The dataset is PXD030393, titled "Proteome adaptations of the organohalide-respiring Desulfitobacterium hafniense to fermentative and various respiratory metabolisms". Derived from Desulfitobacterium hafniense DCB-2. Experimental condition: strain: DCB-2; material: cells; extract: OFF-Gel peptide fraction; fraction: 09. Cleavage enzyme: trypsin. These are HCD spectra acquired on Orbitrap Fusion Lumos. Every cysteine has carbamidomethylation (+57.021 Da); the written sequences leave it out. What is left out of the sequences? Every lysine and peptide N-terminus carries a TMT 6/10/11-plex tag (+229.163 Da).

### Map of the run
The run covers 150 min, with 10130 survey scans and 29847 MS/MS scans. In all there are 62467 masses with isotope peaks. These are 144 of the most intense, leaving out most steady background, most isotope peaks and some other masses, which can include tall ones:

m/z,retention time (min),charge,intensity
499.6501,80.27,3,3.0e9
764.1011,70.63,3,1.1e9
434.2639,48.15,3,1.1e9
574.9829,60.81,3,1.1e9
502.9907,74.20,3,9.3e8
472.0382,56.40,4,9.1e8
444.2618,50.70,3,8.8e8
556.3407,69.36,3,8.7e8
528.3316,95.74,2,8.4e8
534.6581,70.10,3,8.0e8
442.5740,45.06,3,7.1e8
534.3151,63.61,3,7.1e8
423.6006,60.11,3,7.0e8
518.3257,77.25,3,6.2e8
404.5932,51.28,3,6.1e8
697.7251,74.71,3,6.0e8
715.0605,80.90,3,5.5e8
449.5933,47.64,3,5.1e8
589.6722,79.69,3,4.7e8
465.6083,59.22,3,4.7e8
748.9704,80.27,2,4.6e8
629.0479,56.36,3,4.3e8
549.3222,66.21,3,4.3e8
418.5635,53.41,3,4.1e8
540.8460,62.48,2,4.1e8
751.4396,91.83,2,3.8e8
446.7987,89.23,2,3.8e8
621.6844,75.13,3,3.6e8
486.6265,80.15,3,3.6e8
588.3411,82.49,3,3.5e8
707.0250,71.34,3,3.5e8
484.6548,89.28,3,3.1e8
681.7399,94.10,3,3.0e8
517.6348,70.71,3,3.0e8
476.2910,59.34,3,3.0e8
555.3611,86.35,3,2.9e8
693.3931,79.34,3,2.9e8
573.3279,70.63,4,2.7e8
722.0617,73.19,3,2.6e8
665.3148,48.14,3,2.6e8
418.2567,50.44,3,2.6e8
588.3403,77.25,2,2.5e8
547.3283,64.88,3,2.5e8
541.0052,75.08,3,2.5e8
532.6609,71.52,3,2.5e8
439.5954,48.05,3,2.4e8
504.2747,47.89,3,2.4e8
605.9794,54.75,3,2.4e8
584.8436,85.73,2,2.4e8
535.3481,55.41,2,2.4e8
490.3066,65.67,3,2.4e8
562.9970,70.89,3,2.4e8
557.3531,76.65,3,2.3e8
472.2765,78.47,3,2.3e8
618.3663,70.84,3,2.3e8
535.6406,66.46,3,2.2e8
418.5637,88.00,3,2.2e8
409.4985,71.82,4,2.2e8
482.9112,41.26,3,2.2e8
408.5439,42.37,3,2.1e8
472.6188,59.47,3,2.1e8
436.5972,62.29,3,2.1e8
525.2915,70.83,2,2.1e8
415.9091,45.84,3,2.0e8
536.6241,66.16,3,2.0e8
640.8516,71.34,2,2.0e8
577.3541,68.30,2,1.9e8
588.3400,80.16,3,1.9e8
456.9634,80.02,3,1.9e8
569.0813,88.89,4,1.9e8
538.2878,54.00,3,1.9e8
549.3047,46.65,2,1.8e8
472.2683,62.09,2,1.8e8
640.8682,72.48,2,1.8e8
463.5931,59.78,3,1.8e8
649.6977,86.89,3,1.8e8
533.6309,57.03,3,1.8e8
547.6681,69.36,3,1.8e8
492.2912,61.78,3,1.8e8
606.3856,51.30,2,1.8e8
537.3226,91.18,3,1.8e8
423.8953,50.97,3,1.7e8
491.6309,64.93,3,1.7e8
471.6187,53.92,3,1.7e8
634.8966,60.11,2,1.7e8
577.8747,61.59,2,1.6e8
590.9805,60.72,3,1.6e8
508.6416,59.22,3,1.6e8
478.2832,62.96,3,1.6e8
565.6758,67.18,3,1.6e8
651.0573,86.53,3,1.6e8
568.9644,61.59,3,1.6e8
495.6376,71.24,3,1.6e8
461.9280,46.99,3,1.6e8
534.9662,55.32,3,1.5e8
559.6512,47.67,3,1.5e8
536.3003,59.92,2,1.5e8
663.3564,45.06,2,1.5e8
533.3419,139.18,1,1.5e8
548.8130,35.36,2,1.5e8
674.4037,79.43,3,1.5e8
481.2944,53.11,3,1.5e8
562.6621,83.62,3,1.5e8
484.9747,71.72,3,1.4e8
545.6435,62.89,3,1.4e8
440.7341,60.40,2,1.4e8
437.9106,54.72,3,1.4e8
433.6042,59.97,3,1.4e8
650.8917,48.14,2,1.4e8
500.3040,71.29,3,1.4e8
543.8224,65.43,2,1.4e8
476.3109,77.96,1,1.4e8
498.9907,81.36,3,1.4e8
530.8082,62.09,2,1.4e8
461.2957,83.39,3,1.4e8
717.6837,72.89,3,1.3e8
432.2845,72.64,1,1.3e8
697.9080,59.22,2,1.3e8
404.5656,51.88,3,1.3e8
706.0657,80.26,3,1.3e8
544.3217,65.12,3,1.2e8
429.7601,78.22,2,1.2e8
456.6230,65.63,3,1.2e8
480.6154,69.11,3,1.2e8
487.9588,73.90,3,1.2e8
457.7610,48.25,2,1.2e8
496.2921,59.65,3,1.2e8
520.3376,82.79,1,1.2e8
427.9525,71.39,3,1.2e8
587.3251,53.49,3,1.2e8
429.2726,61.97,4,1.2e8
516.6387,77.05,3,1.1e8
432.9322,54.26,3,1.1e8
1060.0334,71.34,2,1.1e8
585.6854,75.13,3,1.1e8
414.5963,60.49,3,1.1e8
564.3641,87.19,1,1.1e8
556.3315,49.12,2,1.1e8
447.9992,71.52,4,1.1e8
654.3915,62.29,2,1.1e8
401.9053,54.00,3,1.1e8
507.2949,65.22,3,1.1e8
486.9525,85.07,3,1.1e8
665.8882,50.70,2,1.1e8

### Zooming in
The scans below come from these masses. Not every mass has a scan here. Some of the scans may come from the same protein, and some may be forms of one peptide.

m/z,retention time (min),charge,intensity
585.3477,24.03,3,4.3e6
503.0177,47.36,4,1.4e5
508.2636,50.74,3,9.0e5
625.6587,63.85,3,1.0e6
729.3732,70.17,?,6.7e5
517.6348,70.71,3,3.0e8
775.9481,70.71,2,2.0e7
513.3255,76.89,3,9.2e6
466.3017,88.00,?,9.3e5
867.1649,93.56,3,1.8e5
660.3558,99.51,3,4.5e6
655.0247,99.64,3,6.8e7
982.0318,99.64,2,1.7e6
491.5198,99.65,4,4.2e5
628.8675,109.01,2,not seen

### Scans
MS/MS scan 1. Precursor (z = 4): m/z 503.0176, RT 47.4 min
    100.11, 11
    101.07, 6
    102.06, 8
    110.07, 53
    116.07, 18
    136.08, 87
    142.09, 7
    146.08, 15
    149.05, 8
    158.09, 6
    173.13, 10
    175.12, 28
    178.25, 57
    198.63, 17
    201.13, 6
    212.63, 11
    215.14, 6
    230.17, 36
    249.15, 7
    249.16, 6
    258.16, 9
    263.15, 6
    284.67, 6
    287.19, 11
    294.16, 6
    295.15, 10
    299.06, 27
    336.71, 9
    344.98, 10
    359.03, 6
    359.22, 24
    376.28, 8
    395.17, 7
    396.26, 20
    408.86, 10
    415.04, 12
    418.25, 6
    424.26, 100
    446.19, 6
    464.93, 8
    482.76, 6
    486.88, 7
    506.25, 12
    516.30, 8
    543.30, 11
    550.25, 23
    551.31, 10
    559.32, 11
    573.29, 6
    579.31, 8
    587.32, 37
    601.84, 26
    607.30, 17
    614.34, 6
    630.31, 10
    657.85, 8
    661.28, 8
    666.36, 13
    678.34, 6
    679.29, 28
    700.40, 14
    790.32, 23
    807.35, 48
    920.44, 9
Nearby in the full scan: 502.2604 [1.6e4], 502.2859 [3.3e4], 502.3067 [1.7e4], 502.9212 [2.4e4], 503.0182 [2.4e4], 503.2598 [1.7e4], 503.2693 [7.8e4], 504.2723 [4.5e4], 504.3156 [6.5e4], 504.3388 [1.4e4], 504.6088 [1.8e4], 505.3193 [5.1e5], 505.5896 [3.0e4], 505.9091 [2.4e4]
Candidates, best first:
1. EM[Oxidation]TAETNKGNHFR (very high)
Fragment annotation:
m/z 175.12: y1
m/z 573.29: y4
m/z 630.31: y5
m/z 551.31: y7(2+)
m/z 601.84: y8(2+)
m/z 666.36: y9(2+)
m/z 359.22: b1
m/z 506.25: b2
m/z 607.30: b3
m/z 678.34: b4
m/z 158.09: y1-17
m/z 543.30: b3-64
m/z 614.34: b4-64
m/z 579.31: a3
m/z 102.06: imm(E)
m/z 110.07: imm(H)
m/z 230.17: intact tag

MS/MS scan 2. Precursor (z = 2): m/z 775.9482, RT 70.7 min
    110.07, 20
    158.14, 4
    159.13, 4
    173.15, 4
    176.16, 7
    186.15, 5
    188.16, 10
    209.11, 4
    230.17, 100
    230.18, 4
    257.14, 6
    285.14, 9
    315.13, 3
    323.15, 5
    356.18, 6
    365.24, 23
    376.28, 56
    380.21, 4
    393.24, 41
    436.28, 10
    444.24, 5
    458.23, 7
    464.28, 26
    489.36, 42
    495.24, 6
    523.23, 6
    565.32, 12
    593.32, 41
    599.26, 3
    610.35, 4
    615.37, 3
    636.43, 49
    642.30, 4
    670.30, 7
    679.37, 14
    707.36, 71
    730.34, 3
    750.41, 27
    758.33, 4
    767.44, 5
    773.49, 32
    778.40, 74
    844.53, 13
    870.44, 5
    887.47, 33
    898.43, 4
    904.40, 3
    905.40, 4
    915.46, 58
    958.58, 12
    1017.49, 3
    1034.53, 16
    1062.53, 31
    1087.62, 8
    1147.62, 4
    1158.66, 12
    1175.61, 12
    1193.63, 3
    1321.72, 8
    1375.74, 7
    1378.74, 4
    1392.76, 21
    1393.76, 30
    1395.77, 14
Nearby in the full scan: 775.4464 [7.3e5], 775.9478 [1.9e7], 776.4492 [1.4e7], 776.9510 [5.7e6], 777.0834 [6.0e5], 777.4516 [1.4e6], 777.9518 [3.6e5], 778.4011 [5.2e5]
Candidates, best first:
1. YAENAHFIK (very high)
Fragment annotation:
m/z 376.28: y1
m/z 489.36: y2
m/z 636.43: y3
m/z 773.49: y4
m/z 844.53: y5
m/z 958.58: y6
m/z 1087.62: y7
m/z 1158.66: y8
m/z 393.24: b1
m/z 464.28: b2
m/z 593.32: b3
m/z 707.36: b4
m/z 778.40: b5
m/z 915.46: b6
m/z 458.23: b6(2+)
m/z 1062.53: b7
m/z 1175.61: b8
m/z 898.43: b6-17
m/z 365.24: a1
m/z 436.28: a2
m/z 565.32: a3
m/z 679.37: a4
m/z 750.41: a5
m/z 887.47: a6
m/z 1034.53: a7
m/z 1147.62: a8
m/z 767.44: precursor-17(2+)
m/z 209.11: int. AH
m/z 257.14: int. HF-28
m/z 285.14: int. HF
m/z 315.13: int. AEN
m/z 323.15: int. NAH
m/z 356.18: int. AHF
m/z 110.07: imm(H)
m/z 230.17: intact tag

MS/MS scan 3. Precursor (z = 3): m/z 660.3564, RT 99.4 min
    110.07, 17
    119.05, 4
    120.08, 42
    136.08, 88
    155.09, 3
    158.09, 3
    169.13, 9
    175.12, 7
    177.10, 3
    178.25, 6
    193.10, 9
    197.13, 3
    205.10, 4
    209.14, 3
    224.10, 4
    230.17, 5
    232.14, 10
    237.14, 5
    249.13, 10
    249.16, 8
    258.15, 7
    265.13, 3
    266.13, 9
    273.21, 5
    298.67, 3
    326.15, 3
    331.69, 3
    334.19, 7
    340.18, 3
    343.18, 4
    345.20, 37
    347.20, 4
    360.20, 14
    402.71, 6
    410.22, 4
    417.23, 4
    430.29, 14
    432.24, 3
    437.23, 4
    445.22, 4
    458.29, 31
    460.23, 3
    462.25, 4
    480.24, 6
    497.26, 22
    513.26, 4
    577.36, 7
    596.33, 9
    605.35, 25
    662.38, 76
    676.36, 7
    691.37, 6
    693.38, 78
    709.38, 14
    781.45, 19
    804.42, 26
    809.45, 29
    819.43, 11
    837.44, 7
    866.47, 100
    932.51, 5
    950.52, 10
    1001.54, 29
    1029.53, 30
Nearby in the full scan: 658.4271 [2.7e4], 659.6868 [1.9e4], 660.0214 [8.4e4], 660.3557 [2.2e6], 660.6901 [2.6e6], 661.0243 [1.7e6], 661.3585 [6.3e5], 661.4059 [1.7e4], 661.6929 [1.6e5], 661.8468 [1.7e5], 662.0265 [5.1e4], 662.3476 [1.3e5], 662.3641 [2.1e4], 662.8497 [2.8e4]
Candidates, best first:
1. DIFGFGYIQP[Oxidation]VHQGR (very low)
Fragment annotation:
m/z 175.12: y1
m/z 232.14: y2
m/z 360.20: y3
m/z 497.26: y4
m/z 249.13: y4(2+)
m/z 596.33: y5
m/z 298.67: y5(2+)
m/z 709.38: y6
m/z 837.44: y7
m/z 950.52: y8
m/z 345.20: b1
m/z 458.29: b2
m/z 605.35: b3
m/z 662.38: b4
m/z 809.45: b5
m/z 866.47: b6
m/z 1029.53: b7
m/z 158.09: y1-17
m/z 343.18: y3-17
m/z 480.24: y4-17
m/z 430.29: a2
m/z 577.36: a3
m/z 781.45: a5
m/z 1001.54: a7
m/z 177.10: int. FG-28
m/z 205.10: int. FG
m/z 209.14: int. VH-28
m/z 237.14: int. VH
m/z 266.13: int. HQ
m/z 110.07: imm(H)
m/z 120.08: imm(F)
m/z 136.08: imm(Y)
m/z 230.17: intact tag

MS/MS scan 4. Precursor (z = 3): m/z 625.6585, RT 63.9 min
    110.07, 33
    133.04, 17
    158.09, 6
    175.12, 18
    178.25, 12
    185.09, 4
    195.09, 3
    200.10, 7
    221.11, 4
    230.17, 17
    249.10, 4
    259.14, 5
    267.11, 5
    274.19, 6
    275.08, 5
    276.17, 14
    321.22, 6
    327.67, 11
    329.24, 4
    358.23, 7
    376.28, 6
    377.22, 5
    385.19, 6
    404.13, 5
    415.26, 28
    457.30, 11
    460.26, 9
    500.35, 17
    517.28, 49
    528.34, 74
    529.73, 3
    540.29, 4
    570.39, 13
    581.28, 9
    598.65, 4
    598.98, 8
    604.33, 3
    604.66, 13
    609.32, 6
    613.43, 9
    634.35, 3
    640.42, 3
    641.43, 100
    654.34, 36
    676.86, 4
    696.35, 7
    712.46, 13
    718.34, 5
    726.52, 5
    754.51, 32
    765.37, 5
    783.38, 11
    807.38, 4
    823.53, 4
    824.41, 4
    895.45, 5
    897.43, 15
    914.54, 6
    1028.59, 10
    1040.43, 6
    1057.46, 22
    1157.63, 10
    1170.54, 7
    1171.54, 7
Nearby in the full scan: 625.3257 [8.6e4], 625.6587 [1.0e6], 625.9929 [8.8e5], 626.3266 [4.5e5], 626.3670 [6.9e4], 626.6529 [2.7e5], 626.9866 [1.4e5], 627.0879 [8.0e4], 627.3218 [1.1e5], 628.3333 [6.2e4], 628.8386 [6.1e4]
Candidates, best first:
1. QGLLICNEHGM[Oxidation]TTR (very high)
Fragment annotation:
m/z 175.12: y1
m/z 276.17: y2
m/z 377.22: y3
m/z 581.28: y5
m/z 718.34: y6
m/z 358.23: b1
m/z 415.26: b2
m/z 528.34: b3
m/z 641.43: b4
m/z 754.51: b5
m/z 914.54: b6
m/z 1028.59: b7
m/z 1157.63: b8
m/z 158.09: y1-17
m/z 259.14: y2-17
m/z 460.26: y4-64
m/z 517.28: y5-64
m/z 654.34: y6-64
m/z 783.38: y7-64
m/z 897.43: y8-64
m/z 1057.46: y9-64
m/z 1170.54: y10-64
m/z 500.35: a3
m/z 613.43: a4
m/z 726.52: a5
m/z 604.33: precursor-64(3+)
m/z 195.09: int. HG
m/z 249.10: int. EH-18
m/z 267.11: int. EH
m/z 275.08: int. CN
m/z 404.13: int. CNE
m/z 110.07: imm(H)
m/z 133.04: imm(C(cam))
m/z 230.17: intact tag
m/z 1171.54: y10-64 isotope

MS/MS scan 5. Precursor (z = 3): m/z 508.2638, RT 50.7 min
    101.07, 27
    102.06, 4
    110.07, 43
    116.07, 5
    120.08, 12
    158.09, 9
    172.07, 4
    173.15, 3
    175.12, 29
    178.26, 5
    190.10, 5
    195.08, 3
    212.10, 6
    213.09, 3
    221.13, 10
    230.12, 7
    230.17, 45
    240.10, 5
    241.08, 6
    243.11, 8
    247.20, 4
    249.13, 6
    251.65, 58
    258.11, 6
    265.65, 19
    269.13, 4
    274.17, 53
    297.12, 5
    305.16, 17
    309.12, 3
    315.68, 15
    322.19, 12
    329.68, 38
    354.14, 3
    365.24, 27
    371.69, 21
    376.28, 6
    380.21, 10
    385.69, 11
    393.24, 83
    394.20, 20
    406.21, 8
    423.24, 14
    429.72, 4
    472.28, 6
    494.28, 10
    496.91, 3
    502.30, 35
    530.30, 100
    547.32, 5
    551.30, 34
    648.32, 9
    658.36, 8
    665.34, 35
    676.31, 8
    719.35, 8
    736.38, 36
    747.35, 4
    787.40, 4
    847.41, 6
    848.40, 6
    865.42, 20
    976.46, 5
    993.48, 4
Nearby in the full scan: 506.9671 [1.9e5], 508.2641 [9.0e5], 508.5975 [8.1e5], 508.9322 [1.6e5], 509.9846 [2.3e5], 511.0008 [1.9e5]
Candidates, best first:
1. YHQEANGATFR (very high)
Fragment annotation:
m/z 175.12: y1
m/z 322.19: y2
m/z 423.24: y3
m/z 494.28: y4
m/z 551.30: y5
m/z 665.34: y6
m/z 736.38: y7
m/z 865.42: y8
m/z 993.48: y9
m/z 393.24: b1
m/z 530.30: b2
m/z 265.65: b2(2+)
m/z 658.36: b3
m/z 329.68: b3(2+)
m/z 787.40: b4
m/z 394.20: b4(2+)
m/z 429.72: b5(2+)
m/z 158.09: y1-17
m/z 305.16: y2-17
m/z 406.21: y3-17
m/z 648.32: y6-17
m/z 719.35: y7-17
m/z 847.41: y8-18
m/z 848.40: y8-17
m/z 976.46: y9-17
m/z 385.69: b4-17(2+)
m/z 365.24: a1
m/z 502.30: a2
m/z 172.07: int. NG
m/z 212.10: int. GAT-18
m/z 221.13: int. TF-28
m/z 230.12: int. GAT
m/z 240.10: int. QE-18
m/z 243.11: int. ANG
m/z 249.13: int. TF
m/z 258.11: int. QE
m/z 101.07: imm(Q)
m/z 102.06: imm(E)
m/z 110.07: imm(H)
m/z 120.08: imm(F)
m/z 230.17: intact tag

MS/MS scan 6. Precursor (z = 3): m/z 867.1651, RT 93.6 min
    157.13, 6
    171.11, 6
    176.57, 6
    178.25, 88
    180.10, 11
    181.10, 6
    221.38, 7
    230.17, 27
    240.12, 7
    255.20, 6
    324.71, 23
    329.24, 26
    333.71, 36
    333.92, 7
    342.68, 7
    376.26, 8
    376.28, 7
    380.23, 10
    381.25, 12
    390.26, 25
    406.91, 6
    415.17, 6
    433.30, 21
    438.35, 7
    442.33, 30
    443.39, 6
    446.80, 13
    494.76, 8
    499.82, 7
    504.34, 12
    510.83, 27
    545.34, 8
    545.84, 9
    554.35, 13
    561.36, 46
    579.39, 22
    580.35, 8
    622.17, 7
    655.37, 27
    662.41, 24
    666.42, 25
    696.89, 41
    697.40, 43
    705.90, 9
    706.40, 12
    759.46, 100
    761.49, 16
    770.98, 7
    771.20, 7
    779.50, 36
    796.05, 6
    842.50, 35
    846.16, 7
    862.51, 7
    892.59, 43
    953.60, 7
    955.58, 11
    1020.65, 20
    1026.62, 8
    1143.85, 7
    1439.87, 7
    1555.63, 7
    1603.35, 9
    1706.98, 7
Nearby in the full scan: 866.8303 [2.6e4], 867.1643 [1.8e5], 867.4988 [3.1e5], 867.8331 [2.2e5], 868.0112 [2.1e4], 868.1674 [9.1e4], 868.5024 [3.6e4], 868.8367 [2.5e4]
Candidates, best first:
1. VIHSLLQSSDTVAIM[Oxidation]PTGAGK (very high)
Fragment annotation:
m/z 376.28: y1
m/z 433.30: y2
m/z 504.34: y3
m/z 561.36: y4
m/z 662.41: y5
m/z 759.46: y6
m/z 380.23: y6(2+)
m/z 329.24: b1
m/z 442.33: b2
m/z 579.39: b3
m/z 666.42: b4
m/z 333.71: b4(2+)
m/z 779.50: b5
m/z 390.26: b5(2+)
m/z 892.59: b6
m/z 446.80: b6(2+)
m/z 1020.65: b7
m/z 510.83: b7(2+)
m/z 554.35: b8(2+)
m/z 655.37: b10(2+)
m/z 705.90: b11(2+)
m/z 842.50: y7-64
m/z 955.58: y8-64
m/z 1026.62: y9-64
m/z 324.71: b4-18(2+)
m/z 761.49: b5-18
m/z 381.25: b5-18(2+)
m/z 545.34: b8-18(2+)
m/z 696.89: b11-18(2+)
m/z 171.11: int. VA
m/z 230.17: intact tag
m/z 545.84: b8-18(2+) isotope
m/z 697.40: b11-18(2+) isotope
m/z 706.40: b11(2+) isotope

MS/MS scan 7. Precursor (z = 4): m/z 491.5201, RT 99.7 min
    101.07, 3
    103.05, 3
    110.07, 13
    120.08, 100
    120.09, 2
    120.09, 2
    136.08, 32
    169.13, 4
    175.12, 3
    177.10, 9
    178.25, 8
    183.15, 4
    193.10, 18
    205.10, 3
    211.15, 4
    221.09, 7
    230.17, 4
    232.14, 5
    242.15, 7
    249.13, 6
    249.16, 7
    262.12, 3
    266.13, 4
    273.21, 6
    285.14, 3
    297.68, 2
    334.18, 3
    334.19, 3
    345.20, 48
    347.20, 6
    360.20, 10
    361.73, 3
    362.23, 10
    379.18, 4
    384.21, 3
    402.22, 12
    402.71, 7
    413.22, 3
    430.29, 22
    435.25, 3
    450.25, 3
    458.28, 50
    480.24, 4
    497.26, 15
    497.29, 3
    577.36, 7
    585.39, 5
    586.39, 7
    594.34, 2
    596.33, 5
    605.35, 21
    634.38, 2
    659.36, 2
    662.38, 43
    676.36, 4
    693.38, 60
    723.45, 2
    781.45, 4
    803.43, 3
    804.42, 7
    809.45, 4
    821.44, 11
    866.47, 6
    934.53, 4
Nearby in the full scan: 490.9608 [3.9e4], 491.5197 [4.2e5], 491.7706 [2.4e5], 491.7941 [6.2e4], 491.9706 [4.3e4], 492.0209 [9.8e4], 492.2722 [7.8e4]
Candidates, best first:
1. DIFGFGYIQPVHQGR (very high)
Fragment annotation:
m/z 175.12: y1
m/z 232.14: y2
m/z 360.20: y3
m/z 497.26: y4
m/z 249.13: y4(2+)
m/z 596.33: y5
m/z 693.38: y6
m/z 347.20: y6(2+)
m/z 821.44: y7
m/z 934.53: y8
m/z 345.20: b1
m/z 458.28: b2
m/z 605.35: b3
m/z 662.38: b4
m/z 809.45: b5
m/z 866.47: b6
m/z 480.24: y4-17
m/z 676.36: y6-17
m/z 804.42: y7-17
m/z 402.71: y7-17(2+)
m/z 430.29: a2
m/z 577.36: a3
m/z 634.38: a4
m/z 781.45: a5
m/z 177.10: int. FG-28
m/z 193.10: int. GY-28
m/z 205.10: int. FG
m/z 221.09: int. GY
m/z 242.15: int. IQ
m/z 262.12: int. GFG
m/z 266.13: int. HQ
m/z 334.18: int. GYI
m/z 334.19: int. PVH
m/z 101.07: imm(Q)
m/z 110.07: imm(H)
m/z 120.08: imm(F)
m/z 136.08: imm(Y)
m/z 230.17: intact tag

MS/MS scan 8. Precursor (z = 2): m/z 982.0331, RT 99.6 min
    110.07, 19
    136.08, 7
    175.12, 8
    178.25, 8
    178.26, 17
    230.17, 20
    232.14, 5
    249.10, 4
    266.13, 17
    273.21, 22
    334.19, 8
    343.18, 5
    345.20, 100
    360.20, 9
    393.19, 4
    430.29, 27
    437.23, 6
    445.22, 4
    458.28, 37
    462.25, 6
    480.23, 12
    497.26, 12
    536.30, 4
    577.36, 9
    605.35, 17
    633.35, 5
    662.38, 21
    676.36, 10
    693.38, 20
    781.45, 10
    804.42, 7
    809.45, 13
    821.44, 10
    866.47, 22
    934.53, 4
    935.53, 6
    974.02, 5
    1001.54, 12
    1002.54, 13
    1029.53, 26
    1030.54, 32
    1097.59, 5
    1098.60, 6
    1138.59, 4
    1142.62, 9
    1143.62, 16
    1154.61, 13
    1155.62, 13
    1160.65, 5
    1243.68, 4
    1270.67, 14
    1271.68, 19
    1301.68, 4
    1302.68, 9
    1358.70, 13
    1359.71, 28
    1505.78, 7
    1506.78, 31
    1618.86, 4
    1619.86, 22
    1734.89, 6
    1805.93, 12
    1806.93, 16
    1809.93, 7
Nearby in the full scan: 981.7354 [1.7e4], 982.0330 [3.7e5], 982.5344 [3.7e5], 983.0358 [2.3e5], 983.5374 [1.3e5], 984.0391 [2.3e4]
The same neutral mass as scan 7, at another charge and at about the same time. The peaks in common include that scan's b6, y1, y2, y3, y4, y6, y7 and y8.
Candidates, best first:
1. DIFGFGYIQPVHQGR (very high)
Fragment annotation:
m/z 175.12: y1
m/z 232.14: y2
m/z 360.20: y3
m/z 497.26: y4
m/z 693.38: y6
m/z 821.44: y7
m/z 934.53: y8
m/z 1097.59: y9
m/z 1154.61: y10
m/z 1301.68: y11
m/z 1358.70: y12
m/z 1505.78: y13
m/z 1618.86: y14
m/z 345.20: b1
m/z 458.28: b2
m/z 605.35: b3
m/z 662.38: b4
m/z 809.45: b5
m/z 866.47: b6
m/z 1029.53: b7
m/z 1142.62: b8
m/z 1270.67: b9
m/z 343.18: y3-17
m/z 480.23: y4-17
m/z 676.36: y6-17
m/z 804.42: y7-17
m/z 430.29: a2
m/z 577.36: a3
m/z 781.45: a5
m/z 1001.54: a7
m/z 266.13: int. HQ
m/z 334.19: int. PVH
m/z 462.25: int. QPVH
m/z 110.07: imm(H)
m/z 136.08: imm(Y)
m/z 230.17: intact tag
m/z 1002.54: a7 isotope
m/z 1030.54: b7 isotope
m/z 1098.60: y9 isotope
m/z 1155.62: y10 isotope
m/z 1271.68: b9 isotope

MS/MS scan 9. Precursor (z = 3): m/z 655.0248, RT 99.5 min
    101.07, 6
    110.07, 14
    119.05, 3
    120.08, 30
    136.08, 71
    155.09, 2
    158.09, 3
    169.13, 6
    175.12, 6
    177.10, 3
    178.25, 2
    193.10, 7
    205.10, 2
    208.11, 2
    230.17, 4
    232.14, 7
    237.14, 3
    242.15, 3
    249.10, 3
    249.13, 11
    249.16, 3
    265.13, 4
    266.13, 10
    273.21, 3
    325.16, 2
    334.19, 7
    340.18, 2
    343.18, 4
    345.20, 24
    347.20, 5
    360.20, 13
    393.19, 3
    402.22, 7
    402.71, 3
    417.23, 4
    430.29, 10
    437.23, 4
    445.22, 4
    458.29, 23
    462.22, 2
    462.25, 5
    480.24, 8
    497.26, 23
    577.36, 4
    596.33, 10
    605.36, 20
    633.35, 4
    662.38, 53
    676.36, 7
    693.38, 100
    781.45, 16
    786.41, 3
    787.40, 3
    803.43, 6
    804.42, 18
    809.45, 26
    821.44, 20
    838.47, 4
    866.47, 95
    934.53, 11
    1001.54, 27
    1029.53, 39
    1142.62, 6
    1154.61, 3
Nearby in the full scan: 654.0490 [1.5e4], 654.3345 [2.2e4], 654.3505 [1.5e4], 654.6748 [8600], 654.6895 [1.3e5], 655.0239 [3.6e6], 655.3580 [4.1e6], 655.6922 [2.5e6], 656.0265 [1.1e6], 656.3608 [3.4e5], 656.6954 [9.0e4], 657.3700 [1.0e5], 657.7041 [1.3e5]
Same neutral mass as scan 8, at another charge and at about the same time. Shared peaks include that scan's y1, y2, y3, y4, y6, y7, y8 and y10.
Candidates, best first:
1. DIFGFGYIQPVHQGR (very high)
Fragment annotation:
m/z 175.12: y1
m/z 232.14: y2
m/z 360.20: y3
m/z 497.26: y4
m/z 249.13: y4(2+)
m/z 596.33: y5
m/z 693.38: y6
m/z 347.20: y6(2+)
m/z 821.44: y7
m/z 934.53: y8
m/z 1154.61: y10
m/z 345.20: b1
m/z 458.29: b2
m/z 605.36: b3
m/z 662.38: b4
m/z 809.45: b5
m/z 866.47: b6
m/z 1029.53: b7
m/z 1142.62: b8
m/z 158.09: y1-17
m/z 343.18: y3-17
m/z 480.24: y4-17
m/z 676.36: y6-17
m/z 804.42: y7-17
m/z 402.71: y7-17(2+)
m/z 430.29: a2
m/z 577.36: a3
m/z 781.45: a5
m/z 838.47: a6
m/z 1001.54: a7
m/z 177.10: int. FG-28
m/z 205.10: int. FG
m/z 237.14: int. VH
m/z 242.15: int. IQ
m/z 266.13: int. HQ
m/z 334.19: int. PVH
m/z 462.25: int. QPVH
m/z 101.07: imm(Q)
m/z 110.07: imm(H)
m/z 120.08: imm(F)
m/z 136.08: imm(Y)
m/z 230.17: intact tag

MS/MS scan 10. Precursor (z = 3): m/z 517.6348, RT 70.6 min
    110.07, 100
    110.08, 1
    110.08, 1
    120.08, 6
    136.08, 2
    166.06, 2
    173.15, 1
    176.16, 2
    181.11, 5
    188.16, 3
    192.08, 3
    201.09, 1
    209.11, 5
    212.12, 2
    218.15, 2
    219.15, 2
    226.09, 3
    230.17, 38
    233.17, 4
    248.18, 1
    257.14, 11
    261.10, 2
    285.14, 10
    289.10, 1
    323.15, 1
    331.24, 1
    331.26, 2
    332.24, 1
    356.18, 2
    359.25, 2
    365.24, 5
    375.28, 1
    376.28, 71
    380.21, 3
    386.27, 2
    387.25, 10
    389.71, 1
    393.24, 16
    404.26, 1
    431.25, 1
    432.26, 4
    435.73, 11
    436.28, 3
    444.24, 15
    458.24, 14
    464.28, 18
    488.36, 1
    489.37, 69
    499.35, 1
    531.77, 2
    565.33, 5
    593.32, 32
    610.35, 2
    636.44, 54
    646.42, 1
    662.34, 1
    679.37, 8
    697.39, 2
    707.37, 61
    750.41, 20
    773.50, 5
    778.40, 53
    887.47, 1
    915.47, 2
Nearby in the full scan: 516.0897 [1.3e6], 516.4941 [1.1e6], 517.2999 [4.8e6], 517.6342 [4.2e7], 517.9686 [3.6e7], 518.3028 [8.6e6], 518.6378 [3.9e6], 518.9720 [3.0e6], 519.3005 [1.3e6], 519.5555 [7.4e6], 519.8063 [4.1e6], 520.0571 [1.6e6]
Same neutral mass as scan 2, in a different charge state and at about the same time. The peaks in common include scan 2's b4, b5, b6, b6(2+), y1, y2, y3 and y4.
Candidates, best first:
1. YAENAHFIK (very high)
Fragment annotation:
m/z 376.28: y1
m/z 489.37: y2
m/z 636.44: y3
m/z 773.50: y4
m/z 387.25: y4(2+)
m/z 393.24: b1
m/z 464.28: b2
m/z 593.32: b3
m/z 707.37: b4
m/z 778.40: b5
m/z 915.47: b6
m/z 458.24: b6(2+)
m/z 531.77: b7(2+)
m/z 359.25: y1-17
m/z 365.24: a1
m/z 436.28: a2
m/z 565.33: a3
m/z 679.37: a4
m/z 750.41: a5
m/z 887.47: a6
m/z 181.11: int. AH-28
m/z 201.09: int. AE
m/z 209.11: int. AH
m/z 257.14: int. HF-28
m/z 285.14: int. HF
m/z 323.15: int. NAH
m/z 356.18: int. AHF
m/z 110.07: imm(H)
m/z 120.08: imm(F)
m/z 136.08: imm(Y)
m/z 230.17: intact tag

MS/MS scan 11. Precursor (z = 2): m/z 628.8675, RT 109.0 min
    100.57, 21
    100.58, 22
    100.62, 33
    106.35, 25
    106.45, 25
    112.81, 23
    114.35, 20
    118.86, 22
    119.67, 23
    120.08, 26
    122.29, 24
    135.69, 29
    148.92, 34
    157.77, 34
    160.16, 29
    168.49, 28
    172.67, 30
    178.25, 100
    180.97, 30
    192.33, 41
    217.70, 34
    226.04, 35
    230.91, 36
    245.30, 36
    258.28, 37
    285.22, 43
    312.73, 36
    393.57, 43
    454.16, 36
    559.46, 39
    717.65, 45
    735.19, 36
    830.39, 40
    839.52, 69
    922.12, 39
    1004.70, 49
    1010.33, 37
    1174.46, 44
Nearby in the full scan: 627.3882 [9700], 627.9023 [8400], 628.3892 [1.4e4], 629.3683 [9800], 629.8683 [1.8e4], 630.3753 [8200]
Candidates, best first: unidentified

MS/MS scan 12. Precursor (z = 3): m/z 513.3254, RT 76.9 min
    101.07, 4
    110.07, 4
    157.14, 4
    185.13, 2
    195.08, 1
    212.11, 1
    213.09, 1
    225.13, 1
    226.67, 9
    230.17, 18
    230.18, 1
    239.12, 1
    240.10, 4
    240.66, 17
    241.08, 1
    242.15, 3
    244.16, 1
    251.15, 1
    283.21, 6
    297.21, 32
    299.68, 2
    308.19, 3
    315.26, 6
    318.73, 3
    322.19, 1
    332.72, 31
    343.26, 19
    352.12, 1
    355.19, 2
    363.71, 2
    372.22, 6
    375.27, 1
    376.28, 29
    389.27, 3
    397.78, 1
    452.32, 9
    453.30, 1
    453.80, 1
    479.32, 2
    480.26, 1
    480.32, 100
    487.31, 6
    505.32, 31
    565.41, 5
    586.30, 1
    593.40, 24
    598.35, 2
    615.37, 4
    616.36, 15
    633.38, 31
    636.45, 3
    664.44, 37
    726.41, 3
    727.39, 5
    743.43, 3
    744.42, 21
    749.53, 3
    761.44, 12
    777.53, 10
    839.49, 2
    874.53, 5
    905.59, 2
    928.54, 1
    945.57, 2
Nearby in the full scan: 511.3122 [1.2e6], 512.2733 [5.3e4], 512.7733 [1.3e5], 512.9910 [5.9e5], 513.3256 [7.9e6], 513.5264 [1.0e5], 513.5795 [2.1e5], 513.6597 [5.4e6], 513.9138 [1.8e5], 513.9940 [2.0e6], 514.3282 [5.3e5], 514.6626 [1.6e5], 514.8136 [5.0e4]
Candidates, best first:
1. LHLALQQEK (very high)
Fragment annotation:
m/z 376.28: y1
m/z 505.32: y2
m/z 633.38: y3
m/z 761.44: y4
m/z 874.53: y5
m/z 945.57: y6
m/z 343.26: b1
m/z 480.32: b2
m/z 240.66: b2(2+)
m/z 593.40: b3
m/z 297.21: b3(2+)
m/z 664.44: b4
m/z 332.72: b4(2+)
m/z 777.53: b5
m/z 389.27: b5(2+)
m/z 905.59: b6
m/z 453.30: b6(2+)
m/z 487.31: y2-18
m/z 244.16: y2-18(2+)
m/z 615.37: y3-18
m/z 616.36: y3-17
m/z 308.19: y3-18(2+)
m/z 743.43: y4-18
m/z 744.42: y4-17
m/z 372.22: y4-18(2+)
m/z 928.54: y6-17
m/z 315.26: a1
m/z 452.32: a2
m/z 565.41: a3
m/z 636.45: a4
m/z 749.53: a5
m/z 157.14: int. LA-28
m/z 185.13: int. LA
m/z 242.15: int. LQ
m/z 251.15: int. HL
m/z 322.19: int. HLA
m/z 101.07: imm(Q)
m/z 110.07: imm(H)
m/z 230.17: intact tag
m/z 453.80: b6(2+) isotope

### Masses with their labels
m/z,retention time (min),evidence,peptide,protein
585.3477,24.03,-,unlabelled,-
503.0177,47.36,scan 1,EM[Oxidation]TAETNKGNHFR,"Transcriptional regulator, PadR-like family (B8FX15)"
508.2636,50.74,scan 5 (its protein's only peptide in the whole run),YHQEANGATFR,tpl (rests on one peptide)
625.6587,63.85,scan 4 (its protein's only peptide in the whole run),QGLLICNEHGM[Oxidation]TTR,FAD-dependent pyridine nucleotide-disulphide oxidoreductase (B8FWR9) (rests on one peptide)
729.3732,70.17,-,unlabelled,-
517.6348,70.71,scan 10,YAENAHFIK,tnaA
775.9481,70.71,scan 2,YAENAHFIK,tnaA
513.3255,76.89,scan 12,LHLALQQEK,"Transcriptional regulator, PadR-like family (B8FX15)"
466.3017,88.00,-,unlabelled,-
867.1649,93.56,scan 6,VIHSLLQSSDTVAIM[Oxidation]PTGAGK,DNA helicase RecQ (B8FYM8)
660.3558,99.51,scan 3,DIFGFGYIQP[Oxidation]VHQGR (only a guess),"tnaA, if the peptide is right"
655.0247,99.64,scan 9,DIFGFGYIQPVHQGR,tnaA
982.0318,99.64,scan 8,DIFGFGYIQPVHQGR,tnaA
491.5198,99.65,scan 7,DIFGFGYIQPVHQGR,tnaA
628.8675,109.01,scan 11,unlabelled,-

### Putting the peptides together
- Scans 1 and 12: 2 peptides of Transcriptional regulator, PadR-like family (Dhaf_0838, B8FX15). These scans cover residues 124-132 and 279-291 of its 305 residues.
- Scans 2, 7, 8, 9 and 10: 2 peptides of Tryptophanase (tnaA, Q24Q61). These scans cover residues 93-107 and 225-233 of its 467 residues. Scan 3 may belong here too.